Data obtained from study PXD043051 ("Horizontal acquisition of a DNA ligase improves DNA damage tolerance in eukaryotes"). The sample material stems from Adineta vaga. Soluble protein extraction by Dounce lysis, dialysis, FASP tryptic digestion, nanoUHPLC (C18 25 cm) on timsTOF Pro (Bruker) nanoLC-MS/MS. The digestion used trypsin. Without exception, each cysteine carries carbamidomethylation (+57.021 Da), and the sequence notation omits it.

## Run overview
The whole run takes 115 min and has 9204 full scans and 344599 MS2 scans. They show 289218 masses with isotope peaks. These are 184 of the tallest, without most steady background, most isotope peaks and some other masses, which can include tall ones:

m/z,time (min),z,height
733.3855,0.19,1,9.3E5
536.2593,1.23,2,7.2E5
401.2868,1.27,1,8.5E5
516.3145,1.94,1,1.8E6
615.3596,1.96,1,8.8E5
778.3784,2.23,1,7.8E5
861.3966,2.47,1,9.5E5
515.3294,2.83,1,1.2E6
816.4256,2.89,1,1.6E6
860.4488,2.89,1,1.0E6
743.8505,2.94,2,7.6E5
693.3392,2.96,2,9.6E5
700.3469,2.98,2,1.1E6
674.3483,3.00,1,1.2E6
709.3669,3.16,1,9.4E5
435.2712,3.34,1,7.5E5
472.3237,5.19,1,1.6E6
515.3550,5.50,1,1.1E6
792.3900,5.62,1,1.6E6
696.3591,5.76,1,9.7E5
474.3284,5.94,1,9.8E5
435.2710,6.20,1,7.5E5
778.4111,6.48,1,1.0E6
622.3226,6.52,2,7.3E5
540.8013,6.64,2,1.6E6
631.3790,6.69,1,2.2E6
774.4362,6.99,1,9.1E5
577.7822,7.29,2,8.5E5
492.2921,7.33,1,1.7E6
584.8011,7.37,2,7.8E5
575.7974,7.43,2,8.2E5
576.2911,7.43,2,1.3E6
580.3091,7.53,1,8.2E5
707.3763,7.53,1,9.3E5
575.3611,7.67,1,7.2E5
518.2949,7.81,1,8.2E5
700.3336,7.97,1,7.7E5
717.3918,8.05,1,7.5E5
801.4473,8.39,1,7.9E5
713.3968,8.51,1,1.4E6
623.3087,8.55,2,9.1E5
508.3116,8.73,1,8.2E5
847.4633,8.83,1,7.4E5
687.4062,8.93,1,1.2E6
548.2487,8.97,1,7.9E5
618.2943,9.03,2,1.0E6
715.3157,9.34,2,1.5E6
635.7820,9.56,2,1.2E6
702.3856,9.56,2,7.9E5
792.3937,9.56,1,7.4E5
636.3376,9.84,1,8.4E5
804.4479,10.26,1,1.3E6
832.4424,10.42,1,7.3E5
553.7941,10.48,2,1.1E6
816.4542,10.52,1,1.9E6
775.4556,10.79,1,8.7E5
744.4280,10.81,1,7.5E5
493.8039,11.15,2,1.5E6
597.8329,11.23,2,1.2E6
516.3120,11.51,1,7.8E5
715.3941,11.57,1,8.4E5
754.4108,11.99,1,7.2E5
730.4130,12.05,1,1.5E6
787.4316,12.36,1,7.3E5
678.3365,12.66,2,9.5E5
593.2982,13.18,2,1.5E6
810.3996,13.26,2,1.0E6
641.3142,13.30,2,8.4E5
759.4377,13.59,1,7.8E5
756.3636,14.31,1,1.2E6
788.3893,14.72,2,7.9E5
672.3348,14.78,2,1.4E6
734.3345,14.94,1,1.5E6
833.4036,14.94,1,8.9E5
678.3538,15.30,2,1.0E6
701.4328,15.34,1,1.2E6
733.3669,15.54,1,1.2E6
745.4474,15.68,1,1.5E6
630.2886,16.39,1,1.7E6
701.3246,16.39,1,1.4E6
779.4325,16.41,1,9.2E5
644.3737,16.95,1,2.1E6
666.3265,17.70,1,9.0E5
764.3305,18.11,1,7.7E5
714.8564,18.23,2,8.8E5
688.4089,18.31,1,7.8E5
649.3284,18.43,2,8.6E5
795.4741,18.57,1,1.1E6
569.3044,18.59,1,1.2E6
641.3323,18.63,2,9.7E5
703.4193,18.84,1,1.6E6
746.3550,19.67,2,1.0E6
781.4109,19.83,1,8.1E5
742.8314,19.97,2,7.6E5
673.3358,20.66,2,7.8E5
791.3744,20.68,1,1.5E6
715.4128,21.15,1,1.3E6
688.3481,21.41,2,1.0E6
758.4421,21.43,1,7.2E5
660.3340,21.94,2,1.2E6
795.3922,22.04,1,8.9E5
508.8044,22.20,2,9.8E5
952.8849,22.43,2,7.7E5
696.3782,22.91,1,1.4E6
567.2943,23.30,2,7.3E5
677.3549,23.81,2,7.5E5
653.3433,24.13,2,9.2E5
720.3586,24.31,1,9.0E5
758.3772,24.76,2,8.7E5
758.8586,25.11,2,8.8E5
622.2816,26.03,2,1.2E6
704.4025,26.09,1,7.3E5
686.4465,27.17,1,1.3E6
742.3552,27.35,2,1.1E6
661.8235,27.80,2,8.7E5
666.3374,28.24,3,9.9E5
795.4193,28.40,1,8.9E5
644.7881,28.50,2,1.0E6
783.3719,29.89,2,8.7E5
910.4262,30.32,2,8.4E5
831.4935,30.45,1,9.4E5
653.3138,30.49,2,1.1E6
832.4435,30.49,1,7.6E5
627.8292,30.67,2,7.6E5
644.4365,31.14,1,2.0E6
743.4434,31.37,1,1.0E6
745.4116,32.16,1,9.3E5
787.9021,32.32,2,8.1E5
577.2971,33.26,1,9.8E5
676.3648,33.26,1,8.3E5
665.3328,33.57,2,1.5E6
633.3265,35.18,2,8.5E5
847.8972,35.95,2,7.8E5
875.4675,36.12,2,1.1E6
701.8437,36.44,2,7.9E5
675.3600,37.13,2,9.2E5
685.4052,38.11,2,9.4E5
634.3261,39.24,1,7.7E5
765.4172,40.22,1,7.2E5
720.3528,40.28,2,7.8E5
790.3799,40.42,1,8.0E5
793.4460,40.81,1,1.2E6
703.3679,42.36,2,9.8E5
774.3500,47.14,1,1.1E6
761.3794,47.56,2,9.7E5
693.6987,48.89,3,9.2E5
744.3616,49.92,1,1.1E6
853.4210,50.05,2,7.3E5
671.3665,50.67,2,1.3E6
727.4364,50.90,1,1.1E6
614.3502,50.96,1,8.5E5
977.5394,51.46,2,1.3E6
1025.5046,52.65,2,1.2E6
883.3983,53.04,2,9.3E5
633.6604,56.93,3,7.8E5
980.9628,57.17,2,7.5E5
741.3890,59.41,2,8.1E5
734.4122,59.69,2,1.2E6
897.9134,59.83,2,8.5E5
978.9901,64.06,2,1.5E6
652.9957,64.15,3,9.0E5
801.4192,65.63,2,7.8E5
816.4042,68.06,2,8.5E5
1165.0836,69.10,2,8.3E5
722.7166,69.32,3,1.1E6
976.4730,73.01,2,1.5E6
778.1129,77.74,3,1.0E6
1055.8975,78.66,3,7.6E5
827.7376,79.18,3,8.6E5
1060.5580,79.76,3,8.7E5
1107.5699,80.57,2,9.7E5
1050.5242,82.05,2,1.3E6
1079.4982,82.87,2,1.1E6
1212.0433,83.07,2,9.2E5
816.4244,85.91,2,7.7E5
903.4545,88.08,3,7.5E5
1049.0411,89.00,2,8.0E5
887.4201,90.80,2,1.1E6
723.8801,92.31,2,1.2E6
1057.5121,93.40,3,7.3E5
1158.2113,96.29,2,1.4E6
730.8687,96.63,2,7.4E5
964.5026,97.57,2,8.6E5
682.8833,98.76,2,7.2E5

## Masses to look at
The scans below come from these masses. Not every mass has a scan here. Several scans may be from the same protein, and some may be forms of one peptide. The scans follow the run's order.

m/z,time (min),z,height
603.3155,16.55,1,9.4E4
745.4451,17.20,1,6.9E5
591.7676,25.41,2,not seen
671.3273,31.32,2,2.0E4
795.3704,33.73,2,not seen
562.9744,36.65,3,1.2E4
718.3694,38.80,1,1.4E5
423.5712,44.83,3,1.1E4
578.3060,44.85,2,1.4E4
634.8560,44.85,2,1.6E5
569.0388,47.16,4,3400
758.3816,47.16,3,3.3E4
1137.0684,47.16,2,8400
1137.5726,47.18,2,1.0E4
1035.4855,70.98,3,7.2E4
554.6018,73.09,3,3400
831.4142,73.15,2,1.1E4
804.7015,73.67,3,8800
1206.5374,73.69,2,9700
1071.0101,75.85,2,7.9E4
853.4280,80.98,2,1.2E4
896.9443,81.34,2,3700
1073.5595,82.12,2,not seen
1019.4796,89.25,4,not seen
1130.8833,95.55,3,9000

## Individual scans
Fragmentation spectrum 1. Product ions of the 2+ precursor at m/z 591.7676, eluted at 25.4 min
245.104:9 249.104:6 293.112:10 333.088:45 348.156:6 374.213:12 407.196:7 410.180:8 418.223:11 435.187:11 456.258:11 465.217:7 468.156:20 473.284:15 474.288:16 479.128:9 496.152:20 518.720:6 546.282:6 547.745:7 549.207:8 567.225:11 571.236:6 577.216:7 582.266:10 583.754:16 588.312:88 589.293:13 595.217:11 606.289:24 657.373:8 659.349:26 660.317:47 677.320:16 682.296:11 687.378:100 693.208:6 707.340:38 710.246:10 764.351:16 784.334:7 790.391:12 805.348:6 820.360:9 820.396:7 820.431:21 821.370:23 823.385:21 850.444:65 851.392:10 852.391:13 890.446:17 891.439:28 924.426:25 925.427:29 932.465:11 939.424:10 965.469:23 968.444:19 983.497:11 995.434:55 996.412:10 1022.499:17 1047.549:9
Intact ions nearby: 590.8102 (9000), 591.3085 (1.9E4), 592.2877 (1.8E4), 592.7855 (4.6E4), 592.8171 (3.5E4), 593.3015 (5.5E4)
Fragment assignments:
y3: 374.213
y4: 473.284
y5: 588.312
y6: 687.378
y7: 850.444
y8: 965.469
y9: 1022.499
b3: 333.088
b4: 496.152
b5: 595.217
b6: 710.246
y4-17: 456.258
b5-18: 577.216
a4: 468.156
a5: 567.225
internal GDYV: 435.187
Candidates:
1. CGDYVDVQAR (confidence 99%)

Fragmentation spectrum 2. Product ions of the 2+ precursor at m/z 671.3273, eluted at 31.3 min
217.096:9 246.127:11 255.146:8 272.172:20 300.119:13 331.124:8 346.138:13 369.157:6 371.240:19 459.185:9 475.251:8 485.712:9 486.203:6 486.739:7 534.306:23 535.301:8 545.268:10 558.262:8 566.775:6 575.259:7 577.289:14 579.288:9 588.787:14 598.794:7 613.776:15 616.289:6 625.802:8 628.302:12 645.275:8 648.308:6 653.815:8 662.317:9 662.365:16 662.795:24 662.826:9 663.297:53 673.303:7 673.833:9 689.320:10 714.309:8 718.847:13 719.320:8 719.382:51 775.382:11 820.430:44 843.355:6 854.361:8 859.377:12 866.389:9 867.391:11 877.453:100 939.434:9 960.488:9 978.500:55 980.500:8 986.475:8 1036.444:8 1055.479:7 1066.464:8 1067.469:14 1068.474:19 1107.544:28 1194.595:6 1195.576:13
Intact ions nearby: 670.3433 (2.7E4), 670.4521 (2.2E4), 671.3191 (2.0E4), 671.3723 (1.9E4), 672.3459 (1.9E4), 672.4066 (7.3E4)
Fragment assignments:
y2: 272.172
y3: 371.240
y4: 534.306
y5: 662.365
y6: 719.382
y7: 820.430
y8: 877.453
y9: 978.500
y10: 1107.544
y2-17: 255.146
y9-18: 960.488
y10-18^2: 545.268
y11-18^2: 588.787
b2-18: 217.096
b3-18: 346.138
prec-18^2: 662.317
Candidates:
1. FSETGTGQYVPR (confidence 99%)

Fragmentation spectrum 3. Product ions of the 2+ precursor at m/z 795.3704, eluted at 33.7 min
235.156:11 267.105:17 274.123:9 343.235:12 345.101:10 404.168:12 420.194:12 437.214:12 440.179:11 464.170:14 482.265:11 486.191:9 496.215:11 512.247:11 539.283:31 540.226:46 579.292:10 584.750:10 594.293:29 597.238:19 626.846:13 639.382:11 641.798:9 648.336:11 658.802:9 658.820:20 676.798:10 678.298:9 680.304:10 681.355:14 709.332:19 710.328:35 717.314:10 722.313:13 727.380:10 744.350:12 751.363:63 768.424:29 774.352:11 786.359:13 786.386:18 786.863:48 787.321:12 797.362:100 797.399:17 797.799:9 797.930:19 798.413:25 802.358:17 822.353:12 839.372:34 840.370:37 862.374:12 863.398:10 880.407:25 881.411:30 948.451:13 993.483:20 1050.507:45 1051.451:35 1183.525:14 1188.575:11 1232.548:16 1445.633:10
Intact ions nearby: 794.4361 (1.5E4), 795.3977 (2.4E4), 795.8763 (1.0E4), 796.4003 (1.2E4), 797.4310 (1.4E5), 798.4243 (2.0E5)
Fragment assignments:
y4: 482.265
y5: 539.283
y7: 751.363
y8: 880.407
y9: 993.483
y10: 1050.507
y11^2: 594.293
y12^2: 658.802
b2: 274.123
b4: 540.226
b5: 597.238
b6: 710.328
b7: 839.372
b7^2: 420.194
b9: 1051.451
b13^2: 722.313
prec-18^2: 786.359
prec-17^2: 786.863
internal LEHG: 437.214
Candidates:
1. CLEHGIEPDGTFSK (confidence 99%)

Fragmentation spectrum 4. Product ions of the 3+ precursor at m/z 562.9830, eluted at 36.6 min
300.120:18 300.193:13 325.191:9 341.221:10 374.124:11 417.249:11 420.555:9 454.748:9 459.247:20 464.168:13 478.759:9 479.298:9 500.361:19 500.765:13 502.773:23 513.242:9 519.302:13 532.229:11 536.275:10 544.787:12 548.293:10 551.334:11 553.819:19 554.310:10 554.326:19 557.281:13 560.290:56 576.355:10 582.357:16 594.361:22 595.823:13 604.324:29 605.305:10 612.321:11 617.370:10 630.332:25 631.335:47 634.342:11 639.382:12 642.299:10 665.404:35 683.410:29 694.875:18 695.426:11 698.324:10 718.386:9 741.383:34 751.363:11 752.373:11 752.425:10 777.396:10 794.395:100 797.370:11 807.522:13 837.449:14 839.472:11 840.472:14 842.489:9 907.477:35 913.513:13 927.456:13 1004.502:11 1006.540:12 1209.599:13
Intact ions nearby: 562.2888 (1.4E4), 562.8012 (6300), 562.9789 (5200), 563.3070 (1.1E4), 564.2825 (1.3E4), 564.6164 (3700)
Fragment assignments:
y3: 459.247
y4: 560.290
y5: 631.335
y6: 794.395
y7: 907.477
y8^2: 502.773
y11^2: 630.332
b3: 300.193
b6: 582.357
b7: 683.410
y9-17^2: 544.787
b7-18: 665.404
Candidates:
1. SVIKPGTPLYATHFR (confidence 99%)

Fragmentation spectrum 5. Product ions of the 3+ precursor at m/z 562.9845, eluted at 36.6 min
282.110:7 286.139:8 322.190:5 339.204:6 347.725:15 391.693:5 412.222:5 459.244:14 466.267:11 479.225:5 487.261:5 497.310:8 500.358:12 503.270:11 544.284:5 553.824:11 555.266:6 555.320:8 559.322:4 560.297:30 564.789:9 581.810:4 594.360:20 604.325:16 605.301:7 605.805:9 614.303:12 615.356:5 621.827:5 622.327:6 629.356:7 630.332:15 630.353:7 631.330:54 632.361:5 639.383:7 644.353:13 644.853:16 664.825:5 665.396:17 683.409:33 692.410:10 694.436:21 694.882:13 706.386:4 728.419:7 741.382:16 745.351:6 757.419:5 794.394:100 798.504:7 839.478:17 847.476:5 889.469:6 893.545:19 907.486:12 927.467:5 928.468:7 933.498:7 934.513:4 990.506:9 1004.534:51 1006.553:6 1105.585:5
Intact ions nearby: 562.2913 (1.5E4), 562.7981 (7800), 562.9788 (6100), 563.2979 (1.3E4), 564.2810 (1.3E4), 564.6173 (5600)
The same precursor as scan 4 and at about the same time. Recurring here: that scan's b7, y3, y4, y5, y6, y7 and y11^2.
Fragment assignments:
y2: 322.190
y3: 459.244
y4: 560.297
y5: 631.330
y6: 794.394
y7: 907.486
y8: 1004.534
y9: 1105.585
y10^2: 581.810
y11^2: 630.332
b7: 683.409
b9: 893.545
y5-17: 614.303
y7-18: 889.469
y9-18^2: 544.284
y11-17^2: 621.827
b7-18: 665.396
b11-18^2: 555.320
internal PGTPL: 466.267
y11-17^2 isotope: 622.327
Candidates:
1. SVIKPGTPLYATHFR (confidence 99%)

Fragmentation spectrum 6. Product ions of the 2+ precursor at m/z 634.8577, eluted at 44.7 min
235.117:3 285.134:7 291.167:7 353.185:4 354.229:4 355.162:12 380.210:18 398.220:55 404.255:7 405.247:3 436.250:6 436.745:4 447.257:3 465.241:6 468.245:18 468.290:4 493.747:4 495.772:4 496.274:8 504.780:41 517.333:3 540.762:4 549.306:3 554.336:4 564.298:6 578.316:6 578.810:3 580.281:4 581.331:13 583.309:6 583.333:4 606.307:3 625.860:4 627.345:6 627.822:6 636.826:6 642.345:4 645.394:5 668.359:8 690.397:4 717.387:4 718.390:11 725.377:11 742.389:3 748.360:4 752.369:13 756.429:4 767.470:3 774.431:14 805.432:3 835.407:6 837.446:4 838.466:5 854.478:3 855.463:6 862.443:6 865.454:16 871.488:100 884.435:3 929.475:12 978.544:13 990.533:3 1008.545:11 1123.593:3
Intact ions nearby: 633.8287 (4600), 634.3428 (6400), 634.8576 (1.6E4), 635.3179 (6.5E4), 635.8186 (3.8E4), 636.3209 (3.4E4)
Fragment assignments:
y3: 291.167
y4: 404.255
y5: 517.333
y6: 645.394
y7: 774.431
y8: 871.488
y8^2: 436.250
y9: 1008.545
y9^2: 504.780
y10^2: 578.316
b3: 398.220
b6: 752.369
b7: 865.454
b8: 978.544
y7-18: 756.429
y8-17: 854.478
y9-18: 990.533
y9-18^2: 495.772
y9-17^2: 496.274
b3-18: 380.210
b5-18: 606.307
prec-18^2: 625.860
internal HP: 235.117
internal FH: 285.134
internal PEQ: 355.162
internal PEQL: 468.245
internal PEQLI: 581.331
internal PEQLIS: 668.359
Candidates:
1. LFHPEQLISGK (confidence 99%)

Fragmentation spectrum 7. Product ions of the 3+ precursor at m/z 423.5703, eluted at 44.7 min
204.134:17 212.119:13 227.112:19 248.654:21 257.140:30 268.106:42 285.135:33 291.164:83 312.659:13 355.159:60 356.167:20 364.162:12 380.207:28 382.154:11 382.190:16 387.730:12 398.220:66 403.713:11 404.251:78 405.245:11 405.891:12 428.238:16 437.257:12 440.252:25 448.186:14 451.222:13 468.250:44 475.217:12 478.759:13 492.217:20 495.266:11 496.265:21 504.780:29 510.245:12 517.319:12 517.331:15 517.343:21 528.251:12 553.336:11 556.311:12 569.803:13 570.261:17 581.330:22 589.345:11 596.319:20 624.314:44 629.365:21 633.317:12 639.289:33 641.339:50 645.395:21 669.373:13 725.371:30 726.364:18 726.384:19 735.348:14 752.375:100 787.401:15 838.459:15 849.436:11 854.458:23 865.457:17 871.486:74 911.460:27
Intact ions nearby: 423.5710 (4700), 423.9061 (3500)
Same neutral mass as scan 6, at another charge and at about the same time. The peaks in common include scan 6's b6, b7, y3, y4, y5, y6, y8 and y9^2.
Fragment assignments:
y2: 204.134
y3: 291.164
y4: 404.251
y5: 517.331
y6: 645.395
y8: 871.486
y9^2: 504.780
b3: 398.220
b4: 495.266
b5: 624.314
b5^2: 312.659
b6: 752.375
b7: 865.457
y8-17: 854.458
y9-17^2: 496.265
y10-17^2: 569.803
b3-18: 380.207
b6-17: 735.348
a5: 596.319
internal FH-28: 257.140
internal FH: 285.135
internal PEQ: 355.159
internal HPE: 364.162
internal FHP: 382.190
internal HPEQ: 492.217
internal PEQLI: 581.330
Candidates:
1. LFHPEQLISGK (confidence 99%)

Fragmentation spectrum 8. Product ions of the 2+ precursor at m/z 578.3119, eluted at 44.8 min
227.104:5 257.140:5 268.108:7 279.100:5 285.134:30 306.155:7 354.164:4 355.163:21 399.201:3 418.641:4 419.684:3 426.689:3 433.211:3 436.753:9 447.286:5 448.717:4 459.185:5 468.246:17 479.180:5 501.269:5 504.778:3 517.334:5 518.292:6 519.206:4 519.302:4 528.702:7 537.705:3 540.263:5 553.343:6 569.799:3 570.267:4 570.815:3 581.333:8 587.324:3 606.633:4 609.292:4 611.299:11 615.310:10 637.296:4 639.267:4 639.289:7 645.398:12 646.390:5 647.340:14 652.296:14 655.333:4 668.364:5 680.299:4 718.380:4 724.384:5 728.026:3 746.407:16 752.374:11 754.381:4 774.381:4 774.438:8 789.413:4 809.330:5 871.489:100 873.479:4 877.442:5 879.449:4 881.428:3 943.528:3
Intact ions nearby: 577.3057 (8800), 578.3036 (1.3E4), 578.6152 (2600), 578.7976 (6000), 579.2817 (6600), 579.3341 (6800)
Against scan 7, this peptide measures about 113.08 Da lighter. The two peak together, so the shorter may have broken off the longer in the ion source. The peaks in common include scan 7's y5, y6, y8 and y9^2. Moved by the same mass: that scan's b3 to 285.134 (b2 here), b6 to 639.289 (b5 here), b7 to 752.374 (b6 here).
Fragment assignments:
y5: 517.334
y6: 645.398
y7: 774.438
y8: 871.489
y9^2: 504.778
b2: 285.134
b5: 639.289
b6: 752.374
a2: 257.140
a5: 611.299
prec-17^2: 569.799
internal PEQ: 355.163
internal PEQL: 468.246
internal PEQLI: 581.333
internal PEQLIS: 668.364
Candidates:
1. FHPEQLISGK (confidence 99%)

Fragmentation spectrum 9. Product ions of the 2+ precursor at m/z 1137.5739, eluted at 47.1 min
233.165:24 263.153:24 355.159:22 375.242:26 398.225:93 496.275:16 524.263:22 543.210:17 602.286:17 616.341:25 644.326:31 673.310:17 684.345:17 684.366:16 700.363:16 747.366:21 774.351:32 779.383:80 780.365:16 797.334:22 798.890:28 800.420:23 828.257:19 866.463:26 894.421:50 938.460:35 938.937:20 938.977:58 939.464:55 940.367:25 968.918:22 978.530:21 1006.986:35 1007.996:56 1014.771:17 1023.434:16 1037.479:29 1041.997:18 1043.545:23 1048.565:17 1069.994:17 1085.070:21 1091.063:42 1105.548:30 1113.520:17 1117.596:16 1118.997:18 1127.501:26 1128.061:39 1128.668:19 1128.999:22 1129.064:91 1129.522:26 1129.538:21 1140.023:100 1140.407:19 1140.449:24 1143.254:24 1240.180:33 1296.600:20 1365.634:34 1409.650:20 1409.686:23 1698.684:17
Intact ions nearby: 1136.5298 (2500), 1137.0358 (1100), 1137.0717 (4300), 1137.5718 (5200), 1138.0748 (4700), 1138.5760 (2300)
Fragment assignments:
y7: 779.383
y8: 894.421
y9: 1023.434
y17^2: 938.460
y18^2: 1006.986
b3: 398.225
b8: 978.530
b9-17: 1048.565
b10-17: 1105.548
a2: 233.165
prec-18^2: 1128.061
internal PEQ: 355.159
Candidates:
1. LFHPEQLISGKEDAANNYAR at M+1 (confidence 55%)
2. something else (confidence 45%)

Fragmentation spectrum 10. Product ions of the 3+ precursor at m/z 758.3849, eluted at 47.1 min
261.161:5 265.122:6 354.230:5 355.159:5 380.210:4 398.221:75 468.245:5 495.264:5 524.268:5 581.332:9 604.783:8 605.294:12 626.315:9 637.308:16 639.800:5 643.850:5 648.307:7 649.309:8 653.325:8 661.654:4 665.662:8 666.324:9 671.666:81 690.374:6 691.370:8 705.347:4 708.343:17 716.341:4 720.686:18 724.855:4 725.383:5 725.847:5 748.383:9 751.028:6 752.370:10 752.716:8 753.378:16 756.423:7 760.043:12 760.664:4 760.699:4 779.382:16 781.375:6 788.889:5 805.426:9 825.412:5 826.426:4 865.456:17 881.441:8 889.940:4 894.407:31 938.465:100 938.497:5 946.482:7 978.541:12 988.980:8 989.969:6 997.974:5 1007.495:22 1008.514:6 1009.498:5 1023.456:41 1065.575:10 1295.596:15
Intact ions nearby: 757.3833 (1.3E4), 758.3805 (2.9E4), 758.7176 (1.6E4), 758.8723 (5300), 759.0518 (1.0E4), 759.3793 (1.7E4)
Against scan 6, the neutral mass is about 1004.43 Da heavier. Shared peaks include scan 6's b3, b6, b7 and b8. Moved by the same mass, divided by the ion's charge: scan 6's y3 to 1295.596 (y12 here), y8^2 to 938.465 (y17^2 here).
Fragment assignments:
y5: 637.308
y6: 708.343
y7: 779.382
y8: 894.407
y9: 1023.456
y11^2: 604.783
y12: 1295.596
y12^2: 648.307
y15^2: 825.412
y16^2: 889.940
y17^2: 938.465
y18^3: 671.666
y19^3: 720.686
b2: 261.161
b3: 398.221
b4: 495.264
b6: 752.370
b7: 865.456
b8: 978.541
b9: 1065.575
b12^2: 690.374
y12-17^2: 639.800
y18-18^2: 997.974
b3-18: 380.210
prec-17^3: 752.716
internal PEQ: 355.159
internal PEQL: 468.245
internal PEQLI: 581.332
Candidates:
1. LFHPEQLISGKEDAANNYAR (confidence 99%)

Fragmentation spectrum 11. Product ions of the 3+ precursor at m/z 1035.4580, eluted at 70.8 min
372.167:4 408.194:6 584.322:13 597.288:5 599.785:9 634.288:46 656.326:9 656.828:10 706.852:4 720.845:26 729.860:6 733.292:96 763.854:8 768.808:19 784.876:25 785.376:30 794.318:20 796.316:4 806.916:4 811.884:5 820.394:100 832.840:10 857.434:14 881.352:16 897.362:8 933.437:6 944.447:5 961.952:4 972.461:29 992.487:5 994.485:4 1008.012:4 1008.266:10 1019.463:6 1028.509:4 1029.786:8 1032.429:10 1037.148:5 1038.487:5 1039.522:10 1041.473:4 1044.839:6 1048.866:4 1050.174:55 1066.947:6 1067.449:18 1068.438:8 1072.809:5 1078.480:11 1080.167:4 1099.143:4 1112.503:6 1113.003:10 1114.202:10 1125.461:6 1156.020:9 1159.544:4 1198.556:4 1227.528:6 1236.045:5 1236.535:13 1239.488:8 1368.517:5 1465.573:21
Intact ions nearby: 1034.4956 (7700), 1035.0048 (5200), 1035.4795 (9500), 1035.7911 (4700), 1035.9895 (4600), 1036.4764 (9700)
Fragment assignments:
y3: 408.194
y5: 634.288
y6: 794.318
y7: 881.352
y10: 1239.488
y11: 1368.517
y12: 1465.573
y12^2: 733.292
y13^2: 768.808
y14^2: 832.840
y15^2: 897.362
y18^2: 1066.947
b3: 372.167
b5: 584.322
b7: 857.434
b8: 972.461
b10: 1198.556
b10^2: 599.785
b11^2: 656.326
b12^2: 720.845
b13^2: 784.876
b14^2: 820.394
b16^2: 933.437
b17^2: 961.952
b18^2: 1019.463
b19^2: 1112.503
b20^2: 1156.020
b21^2: 1236.045
b14-17^2: 811.884
b21-17^2: 1227.528
prec-17^3: 1029.786
internal PELEQ: 597.288
b11^2 isotope: 656.828
b13^2 isotope: 785.376
b19^2 isotope: 1113.003
Candidates:
1. AYHLVCLDPELEQAPEGDWSCPECTK (confidence 99%)

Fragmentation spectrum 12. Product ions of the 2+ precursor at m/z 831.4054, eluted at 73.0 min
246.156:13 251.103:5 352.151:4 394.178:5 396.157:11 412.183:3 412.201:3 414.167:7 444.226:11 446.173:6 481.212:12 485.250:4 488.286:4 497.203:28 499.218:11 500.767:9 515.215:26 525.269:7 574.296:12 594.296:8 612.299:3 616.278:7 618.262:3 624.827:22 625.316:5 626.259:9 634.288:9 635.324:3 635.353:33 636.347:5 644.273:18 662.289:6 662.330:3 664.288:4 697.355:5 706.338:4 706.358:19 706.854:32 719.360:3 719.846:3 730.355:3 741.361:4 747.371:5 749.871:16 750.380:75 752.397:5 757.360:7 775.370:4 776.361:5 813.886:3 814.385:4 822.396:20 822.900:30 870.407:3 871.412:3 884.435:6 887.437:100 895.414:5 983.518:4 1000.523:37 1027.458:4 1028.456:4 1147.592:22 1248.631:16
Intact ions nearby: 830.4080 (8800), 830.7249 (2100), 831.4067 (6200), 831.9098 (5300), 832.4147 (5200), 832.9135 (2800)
Fragment assignments:
y2: 246.156
y4: 488.286
y5: 635.353
y6: 750.380
y7: 887.437
y7^2: 444.226
y8: 1000.523
y8^2: 500.767
y9: 1147.592
y9^2: 574.296
y10: 1248.631
y10^2: 624.827
y11^2: 706.358
y12^2: 749.871
b2: 251.103
b3: 414.167
b4: 515.215
b5: 662.289
b6: 775.370
b8: 1027.458
y7-17: 870.407
y11-18^2: 697.355
y12-17^2: 741.361
b3-18: 396.157
b4-18: 497.203
b5-18: 644.273
b6-18: 757.360
a5: 634.288
a6: 747.371
prec-18^2: 822.396
prec-17^2: 822.900
internal SYT: 352.151
internal SYTF: 499.218
internal YTFI: 525.269
b8 isotope: 1028.456
Candidates:
1. YSYTFIHDFLEAR (confidence 75%)
2. something else (confidence 25%)

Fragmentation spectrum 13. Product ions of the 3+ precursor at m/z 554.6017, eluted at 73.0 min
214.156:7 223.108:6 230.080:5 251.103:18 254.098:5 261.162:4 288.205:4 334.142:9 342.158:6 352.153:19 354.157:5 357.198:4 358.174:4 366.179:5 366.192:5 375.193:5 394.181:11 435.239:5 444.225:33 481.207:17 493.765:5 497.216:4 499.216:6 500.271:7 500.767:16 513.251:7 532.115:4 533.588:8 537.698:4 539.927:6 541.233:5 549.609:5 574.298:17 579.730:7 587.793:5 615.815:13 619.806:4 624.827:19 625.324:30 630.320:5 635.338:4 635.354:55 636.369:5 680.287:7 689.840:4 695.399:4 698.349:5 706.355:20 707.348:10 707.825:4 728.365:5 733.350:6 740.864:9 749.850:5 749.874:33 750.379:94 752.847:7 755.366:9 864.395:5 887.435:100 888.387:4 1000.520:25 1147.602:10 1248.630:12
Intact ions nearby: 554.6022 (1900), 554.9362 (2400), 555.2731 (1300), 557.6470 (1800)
Fragment assignments:
y3: 375.193
y5: 635.354
y6: 750.379
y7: 887.435
y7^2: 444.225
y8: 1000.520
y8^2: 500.767
y9: 1147.602
y9^2: 574.298
y10: 1248.630
y10^2: 624.827
y11^2: 706.355
y12^2: 749.874
b2: 251.103
y3-17: 358.174
y6-17: 733.350
y10-18^2: 615.815
y12-18^2: 740.864
a2: 223.108
internal FI: 261.162
internal SYT-18: 334.142
internal SYT: 352.153
internal IHD: 366.179
internal SYTF: 499.216
y10^2 isotope: 625.324
Candidates:
1. YSYTFIHDFLEAR (confidence 75%)
2. something else (confidence 25%)

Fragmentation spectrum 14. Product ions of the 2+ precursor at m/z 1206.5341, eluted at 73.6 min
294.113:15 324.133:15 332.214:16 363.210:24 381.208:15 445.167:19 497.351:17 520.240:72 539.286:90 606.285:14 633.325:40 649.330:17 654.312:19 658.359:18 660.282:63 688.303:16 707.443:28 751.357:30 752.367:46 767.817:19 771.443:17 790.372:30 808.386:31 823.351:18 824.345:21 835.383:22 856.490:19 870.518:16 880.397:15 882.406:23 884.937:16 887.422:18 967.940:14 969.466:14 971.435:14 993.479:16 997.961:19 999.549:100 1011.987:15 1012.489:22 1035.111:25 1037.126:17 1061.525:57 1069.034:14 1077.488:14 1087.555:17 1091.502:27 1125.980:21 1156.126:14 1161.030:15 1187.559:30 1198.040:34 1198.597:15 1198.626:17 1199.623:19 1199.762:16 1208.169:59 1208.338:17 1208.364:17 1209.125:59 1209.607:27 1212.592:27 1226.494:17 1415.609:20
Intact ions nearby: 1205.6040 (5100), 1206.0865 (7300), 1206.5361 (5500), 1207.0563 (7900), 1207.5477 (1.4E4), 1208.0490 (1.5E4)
Relative to scan 3, the neutral mass is about 822.33 Da heavier. The peaks in common include that scan's y5, y7, y8 and y9.
Fragment assignments:
y3: 381.208
y5: 539.286
y6: 654.312
y7: 751.357
y8: 880.397
y9: 993.479
y11: 1187.559
y17^2: 997.961
b5: 660.282
b6: 823.351
y3-18: 363.210
prec-17^2: 1198.040
Candidates:
1. ACWELYCLEHGIEPDGTFSK (confidence 98%)

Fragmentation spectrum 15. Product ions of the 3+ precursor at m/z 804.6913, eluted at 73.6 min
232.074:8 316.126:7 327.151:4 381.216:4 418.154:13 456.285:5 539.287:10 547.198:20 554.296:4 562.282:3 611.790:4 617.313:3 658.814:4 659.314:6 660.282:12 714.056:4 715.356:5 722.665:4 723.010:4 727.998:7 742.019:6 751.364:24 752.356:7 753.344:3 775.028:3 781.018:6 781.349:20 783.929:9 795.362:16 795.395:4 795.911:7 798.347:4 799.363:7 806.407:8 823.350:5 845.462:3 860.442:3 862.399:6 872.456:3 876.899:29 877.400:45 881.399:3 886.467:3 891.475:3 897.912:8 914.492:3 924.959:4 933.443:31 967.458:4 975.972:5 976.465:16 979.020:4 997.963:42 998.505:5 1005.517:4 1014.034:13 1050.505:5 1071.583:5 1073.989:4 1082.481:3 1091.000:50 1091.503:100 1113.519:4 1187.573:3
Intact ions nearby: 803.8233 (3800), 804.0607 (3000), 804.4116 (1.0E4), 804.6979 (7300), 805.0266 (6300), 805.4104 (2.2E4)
Same neutral mass as scan 14, in a different charge state and at about the same time. Shared peaks include scan 14's b5, b6, y3, y5, y7, y11 and y17^2.
Fragment assignments:
y3: 381.216
y5: 539.287
y7: 751.364
y10: 1050.505
y11: 1187.573
y12^2: 658.814
y13^2: 715.356
y14^2: 795.362
y15^2: 876.899
y16^2: 933.443
y17^2: 997.963
y18^2: 1091.000
y19^3: 781.018
b2: 232.074
b3: 418.154
b4: 547.198
b5: 660.282
b6: 823.350
y8-18: 862.399
y9-17: 976.465
y18-17^2: 1082.481
y15^2 isotope: 877.400
y18^2 isotope: 1091.503
Candidates:
1. ACWELYCLEHGIEPDGTFSK (confidence 99%)

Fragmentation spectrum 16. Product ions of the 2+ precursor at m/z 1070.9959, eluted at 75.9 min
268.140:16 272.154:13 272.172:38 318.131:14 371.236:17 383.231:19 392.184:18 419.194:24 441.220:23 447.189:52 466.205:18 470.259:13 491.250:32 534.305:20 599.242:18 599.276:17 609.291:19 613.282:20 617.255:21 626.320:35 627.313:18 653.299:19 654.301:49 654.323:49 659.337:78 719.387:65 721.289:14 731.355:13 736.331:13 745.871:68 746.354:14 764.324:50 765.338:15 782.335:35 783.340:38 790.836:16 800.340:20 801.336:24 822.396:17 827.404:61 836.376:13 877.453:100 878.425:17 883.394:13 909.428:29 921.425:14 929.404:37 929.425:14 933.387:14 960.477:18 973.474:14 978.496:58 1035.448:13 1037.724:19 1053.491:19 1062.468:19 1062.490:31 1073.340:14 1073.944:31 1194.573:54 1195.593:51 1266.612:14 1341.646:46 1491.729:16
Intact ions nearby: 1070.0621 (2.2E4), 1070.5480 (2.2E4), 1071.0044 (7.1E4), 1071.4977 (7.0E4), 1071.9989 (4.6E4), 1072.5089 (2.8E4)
Relative to scan 2, the neutral mass is about 799.34 Da heavier. The peaks in common include scan 2's y2, y3, y4, y6, y8 and y9.
Fragment assignments:
y2: 272.172
y3: 371.236
y4: 534.305
y6: 719.387
y8: 877.453
y9: 978.496
y11: 1194.573
y12: 1341.646
b3: 318.131
b7: 800.340
y9-18: 960.477
b4-18: 447.189
b7-18: 782.335
b8-18: 929.404
prec-17^2: 1062.490
Candidates:
1. ETSFSTFFSETGTGQYVPR (confidence 99%)

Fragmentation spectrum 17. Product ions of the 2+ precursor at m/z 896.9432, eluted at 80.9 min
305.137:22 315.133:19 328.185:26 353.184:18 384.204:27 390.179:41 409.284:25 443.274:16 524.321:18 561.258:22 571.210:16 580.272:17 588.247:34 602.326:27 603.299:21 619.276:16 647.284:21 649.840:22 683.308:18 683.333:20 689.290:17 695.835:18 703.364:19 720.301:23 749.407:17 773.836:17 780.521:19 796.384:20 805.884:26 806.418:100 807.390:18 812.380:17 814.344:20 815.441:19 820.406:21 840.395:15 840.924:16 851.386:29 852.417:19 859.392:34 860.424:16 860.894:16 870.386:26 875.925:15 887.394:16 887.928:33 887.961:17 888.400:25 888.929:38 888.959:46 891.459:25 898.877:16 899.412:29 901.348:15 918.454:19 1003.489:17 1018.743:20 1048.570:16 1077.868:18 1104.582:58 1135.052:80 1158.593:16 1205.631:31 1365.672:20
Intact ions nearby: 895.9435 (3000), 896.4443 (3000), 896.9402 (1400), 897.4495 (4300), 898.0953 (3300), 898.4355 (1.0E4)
Fragment assignments:
y3: 390.179
y5: 602.326
y6: 749.407
y7: 806.418
y10: 1104.582
y11: 1205.631
y12: 1365.672
y12^2: 683.333
y15^2: 840.395
b5: 588.247
b6: 689.290
b8: 859.392
b5-17: 571.210
prec-18^2: 887.928
internal VFH: 384.204
Candidates:
1. IADQCTGLQGFLVFHS (confidence 50%)
2. LADQCTGLQGFLVFHS (confidence 50%)

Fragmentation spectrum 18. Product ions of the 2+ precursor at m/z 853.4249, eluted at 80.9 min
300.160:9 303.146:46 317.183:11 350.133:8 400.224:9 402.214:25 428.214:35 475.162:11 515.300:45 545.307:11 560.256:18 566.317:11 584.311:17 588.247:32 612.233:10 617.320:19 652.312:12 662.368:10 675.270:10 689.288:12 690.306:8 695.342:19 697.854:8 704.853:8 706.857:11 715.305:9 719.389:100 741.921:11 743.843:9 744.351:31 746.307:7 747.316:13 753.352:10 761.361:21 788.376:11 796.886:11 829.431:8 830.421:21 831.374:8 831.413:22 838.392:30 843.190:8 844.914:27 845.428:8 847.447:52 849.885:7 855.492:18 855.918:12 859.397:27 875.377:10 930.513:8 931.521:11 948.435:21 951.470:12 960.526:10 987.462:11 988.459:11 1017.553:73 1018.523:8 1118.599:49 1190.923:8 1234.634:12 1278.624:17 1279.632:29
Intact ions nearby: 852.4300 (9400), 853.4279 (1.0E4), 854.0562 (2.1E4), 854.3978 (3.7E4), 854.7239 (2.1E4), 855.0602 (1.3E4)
Fragment assignments:
y2: 303.146
y3: 402.214
y4: 515.300
y5: 662.368
y6: 719.389
y7: 847.447
y8: 960.526
y9: 1017.553
y10: 1118.599
y11: 1278.624
y13^2: 761.361
y14^2: 796.886
b3: 300.160
b4: 428.214
b5: 588.247
b6: 689.288
b7: 746.307
b8: 859.397
b9: 987.462
y7-17: 830.421
y12-17^2: 695.342
y14-17^2: 788.376
prec-17^2: 844.914
internal ADQC: 475.162
b9 isotope: 988.459
Candidates:
1. IADQCTGLQGFLVFH (confidence 50%)
2. LADQCTGLQGFLVFH (confidence 50%)

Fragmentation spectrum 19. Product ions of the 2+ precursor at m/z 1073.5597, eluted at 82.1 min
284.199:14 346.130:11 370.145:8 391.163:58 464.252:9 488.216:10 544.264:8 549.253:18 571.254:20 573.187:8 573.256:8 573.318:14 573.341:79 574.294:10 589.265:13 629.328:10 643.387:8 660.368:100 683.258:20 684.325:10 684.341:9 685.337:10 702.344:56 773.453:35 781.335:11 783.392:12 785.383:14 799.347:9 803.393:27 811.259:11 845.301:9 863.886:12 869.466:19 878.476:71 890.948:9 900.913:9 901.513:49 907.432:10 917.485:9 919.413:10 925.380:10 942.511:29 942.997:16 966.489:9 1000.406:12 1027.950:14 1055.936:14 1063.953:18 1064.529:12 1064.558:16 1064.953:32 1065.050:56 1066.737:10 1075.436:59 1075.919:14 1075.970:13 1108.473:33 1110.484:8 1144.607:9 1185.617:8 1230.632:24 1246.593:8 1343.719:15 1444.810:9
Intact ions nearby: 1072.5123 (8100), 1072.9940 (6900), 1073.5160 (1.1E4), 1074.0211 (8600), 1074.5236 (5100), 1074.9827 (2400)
Fragment assignments: none
Candidates: unassigned

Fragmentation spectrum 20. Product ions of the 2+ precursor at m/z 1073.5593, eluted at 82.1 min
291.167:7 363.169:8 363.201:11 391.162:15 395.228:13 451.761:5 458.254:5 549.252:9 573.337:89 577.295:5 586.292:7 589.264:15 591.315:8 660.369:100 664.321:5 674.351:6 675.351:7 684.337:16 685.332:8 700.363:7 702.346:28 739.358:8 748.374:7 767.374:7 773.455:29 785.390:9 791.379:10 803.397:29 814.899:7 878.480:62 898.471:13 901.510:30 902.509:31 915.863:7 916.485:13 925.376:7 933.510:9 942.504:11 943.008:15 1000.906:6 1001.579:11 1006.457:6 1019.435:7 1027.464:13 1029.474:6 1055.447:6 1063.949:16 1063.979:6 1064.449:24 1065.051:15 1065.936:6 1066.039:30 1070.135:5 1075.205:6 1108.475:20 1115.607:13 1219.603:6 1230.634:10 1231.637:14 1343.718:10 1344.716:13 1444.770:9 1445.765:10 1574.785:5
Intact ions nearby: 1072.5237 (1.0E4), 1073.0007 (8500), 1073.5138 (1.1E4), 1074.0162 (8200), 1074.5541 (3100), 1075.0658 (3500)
Fragment assignments: none
Candidates: none found

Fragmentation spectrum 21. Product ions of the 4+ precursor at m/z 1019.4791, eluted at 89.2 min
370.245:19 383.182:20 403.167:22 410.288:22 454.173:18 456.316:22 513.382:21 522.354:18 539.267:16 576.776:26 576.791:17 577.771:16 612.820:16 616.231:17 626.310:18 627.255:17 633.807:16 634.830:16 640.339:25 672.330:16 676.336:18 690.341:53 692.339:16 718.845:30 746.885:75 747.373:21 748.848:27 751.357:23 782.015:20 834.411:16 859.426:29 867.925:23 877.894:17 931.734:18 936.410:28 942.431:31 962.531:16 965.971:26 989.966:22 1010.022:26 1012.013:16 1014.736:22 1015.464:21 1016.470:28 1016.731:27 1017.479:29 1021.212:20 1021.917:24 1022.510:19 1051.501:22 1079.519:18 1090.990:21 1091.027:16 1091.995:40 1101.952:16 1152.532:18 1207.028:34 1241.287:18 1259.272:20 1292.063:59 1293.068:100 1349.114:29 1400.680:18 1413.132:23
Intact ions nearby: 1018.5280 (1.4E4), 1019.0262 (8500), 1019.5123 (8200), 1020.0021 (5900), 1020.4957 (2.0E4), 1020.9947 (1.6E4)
Fragment assignments:
y7: 751.357
y18^2: 1090.990
y22^2: 1292.063
b3: 403.167
b11: 1152.532
b11^2: 576.776
b12^2: 626.310
b13^2: 690.341
b14^2: 746.885
b17^2: 867.925
b10-18^2: 539.267
b17-17^2: 859.426
Candidates:
1. ECISIHVGQAGVQIGNACWELYCLEHGIEPDGTFSK (confidence 60%)
2. something else (confidence 40%)

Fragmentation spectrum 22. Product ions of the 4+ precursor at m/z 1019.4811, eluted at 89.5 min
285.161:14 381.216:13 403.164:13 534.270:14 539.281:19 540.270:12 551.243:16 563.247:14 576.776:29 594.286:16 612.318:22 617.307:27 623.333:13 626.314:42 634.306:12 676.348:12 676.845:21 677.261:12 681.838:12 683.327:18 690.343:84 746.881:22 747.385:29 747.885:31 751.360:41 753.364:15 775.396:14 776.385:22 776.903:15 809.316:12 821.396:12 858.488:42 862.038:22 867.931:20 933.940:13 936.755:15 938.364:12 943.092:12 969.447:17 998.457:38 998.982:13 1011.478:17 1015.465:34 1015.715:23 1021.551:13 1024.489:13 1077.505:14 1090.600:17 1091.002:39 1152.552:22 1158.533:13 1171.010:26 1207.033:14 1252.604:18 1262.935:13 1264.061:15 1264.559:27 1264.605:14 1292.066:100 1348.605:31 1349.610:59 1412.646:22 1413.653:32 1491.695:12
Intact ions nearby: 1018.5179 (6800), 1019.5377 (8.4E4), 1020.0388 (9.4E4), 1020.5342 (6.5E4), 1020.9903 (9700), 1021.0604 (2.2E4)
Relative to scan 14, the neutral mass is about 1662.84 Da heavier. Shared peaks include scan 14's y3, y5 and y7.
Fragment assignments:
y3: 381.216
y5: 539.281
y7: 751.360
y11^2: 594.286
y18^2: 1091.002
y19^2: 1171.010
y22^2: 1292.066
y23^2: 1348.605
y24^2: 1412.646
b3: 403.164
b9: 1024.489
b11: 1152.552
b11^2: 576.776
b12^2: 626.314
b13^2: 690.343
b14^2: 746.881
b15^2: 775.396
b17^2: 867.931
b7-18: 821.396
b10-18: 1077.505
b12-18^2: 617.307
b14^2 isotope: 747.385
b14^2 2nd isotope: 747.885
Candidates:
1. ECISIHVGQAGVQIGNACWELYCLEHGIEPDGTFSK (confidence 90%)

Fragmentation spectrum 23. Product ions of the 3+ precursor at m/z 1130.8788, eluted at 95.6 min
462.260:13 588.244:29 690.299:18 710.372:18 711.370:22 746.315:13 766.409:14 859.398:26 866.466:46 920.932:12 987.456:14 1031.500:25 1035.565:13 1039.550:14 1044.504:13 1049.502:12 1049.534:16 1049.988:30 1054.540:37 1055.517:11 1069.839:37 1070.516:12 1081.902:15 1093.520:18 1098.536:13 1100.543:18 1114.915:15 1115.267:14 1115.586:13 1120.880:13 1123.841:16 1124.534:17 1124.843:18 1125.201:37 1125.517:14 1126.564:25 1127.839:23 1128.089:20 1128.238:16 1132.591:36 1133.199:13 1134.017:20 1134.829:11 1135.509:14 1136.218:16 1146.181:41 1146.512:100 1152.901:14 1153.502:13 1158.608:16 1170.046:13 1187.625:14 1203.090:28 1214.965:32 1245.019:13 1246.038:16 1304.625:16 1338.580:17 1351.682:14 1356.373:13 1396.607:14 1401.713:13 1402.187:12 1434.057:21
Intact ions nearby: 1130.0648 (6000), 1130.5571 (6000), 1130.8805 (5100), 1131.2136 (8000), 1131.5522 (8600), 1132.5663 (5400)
Fragment assignments:
y18^2: 920.932
y21^2: 1100.543
y26^2: 1351.682
y27^2: 1402.187
b5: 588.244
b7: 746.315
b8: 859.398
b9: 987.456
b12: 1304.625
prec-17^3: 1125.201
Candidates:
1. IADQCTGLQGFLVFHSFGGGTGSGFTSLLMER (confidence 45%)
2. LADQCTGLQGFLVFHSFGGGTGSGFTSLLMER (confidence 45%)

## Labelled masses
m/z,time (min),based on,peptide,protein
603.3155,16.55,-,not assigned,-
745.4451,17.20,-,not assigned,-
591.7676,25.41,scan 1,CGDYVDVQAR,Large ribosomal subunit protein uL3m (A0A816B8J3)
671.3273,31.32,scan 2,FSETGTGQYVPR,Tubulin alpha chain (A0A813Q593)
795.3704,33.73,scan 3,CLEHGIEPDGTFSK,Tubulin alpha chain (A0A813Q593)
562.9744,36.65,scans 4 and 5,SVIKPGTPLYATHFR,Large ribosomal subunit protein uL3m (A0A816B8J3)
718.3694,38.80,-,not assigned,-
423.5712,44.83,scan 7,LFHPEQLISGK,Tubulin alpha chain (A0A813Q593)
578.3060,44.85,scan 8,FHPEQLISGK,Tubulin alpha chain (A0A813Q593)
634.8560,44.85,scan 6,LFHPEQLISGK,Tubulin alpha chain (A0A813Q593)
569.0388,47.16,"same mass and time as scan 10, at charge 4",LFHPEQLISGKEDAANNYAR,Tubulin alpha chain (A0A813Q593)
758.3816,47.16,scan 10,LFHPEQLISGKEDAANNYAR,Tubulin alpha chain (A0A813Q593)
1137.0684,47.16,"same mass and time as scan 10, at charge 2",LFHPEQLISGKEDAANNYAR,Tubulin alpha chain (A0A813Q593)
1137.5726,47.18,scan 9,LFHPEQLISGKEDAANNYAR at M+1 (uncertain),"Tubulin alpha chain (A0A813Q593), if the peptide is right"
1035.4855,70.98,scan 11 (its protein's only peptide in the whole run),AYHLVCLDPELEQAPEGDWSCPECTK,Uncharacterized protein (A0A814CD65) (rests on one peptide)
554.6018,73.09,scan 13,YSYTFIHDFLEAR (uncertain),-
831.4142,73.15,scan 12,YSYTFIHDFLEAR (uncertain),-
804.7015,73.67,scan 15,ACWELYCLEHGIEPDGTFSK,Tubulin alpha chain (A0A813Q593)
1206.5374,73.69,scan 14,ACWELYCLEHGIEPDGTFSK,Tubulin alpha chain (A0A813Q593)
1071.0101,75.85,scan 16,ETSFSTFFSETGTGQYVPR,Tubulin alpha chain (A0A813Q593)
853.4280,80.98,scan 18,IADQCTGLQGFLVFH (I or L uncertain),Tubulin alpha chain (A0A813Q593)
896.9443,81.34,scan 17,IADQCTGLQGFLVFHS (I or L uncertain),Tubulin alpha chain (A0A813Q593)
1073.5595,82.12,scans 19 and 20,not assigned,-
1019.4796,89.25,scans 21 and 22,ECISIHVGQAGVQIGNACWELYCLEHGIEPDGTFSK,Tubulin alpha chain (A0A813Q593)
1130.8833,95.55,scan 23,IADQCTGLQGFLVFHSFGGGTGSGFTSLLMER (I or L uncertain),Tubulin alpha chain (A0A813Q593)

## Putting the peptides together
- Scans 1, 4 and 5: 2 peptides of Large ribosomal subunit protein uL3m (EDS130_LOCUS19935, A0A816B8J3, Adineta ricciae). These scans cover residues 215-239 of its 403 residues.
- Scans 2, 3, 6, 7, 8, 10, 14, 15, 16, 17, 18, 22 and 23: 11 peptides of Tubulin alpha chain (EDS130_LOCUS2870, A0A813Q593, Adineta ricciae). These scans cover residues 3-38, 54-72, 94-113 and 133-164 of its 458 residues. Scans 9 and 21 may belong here too.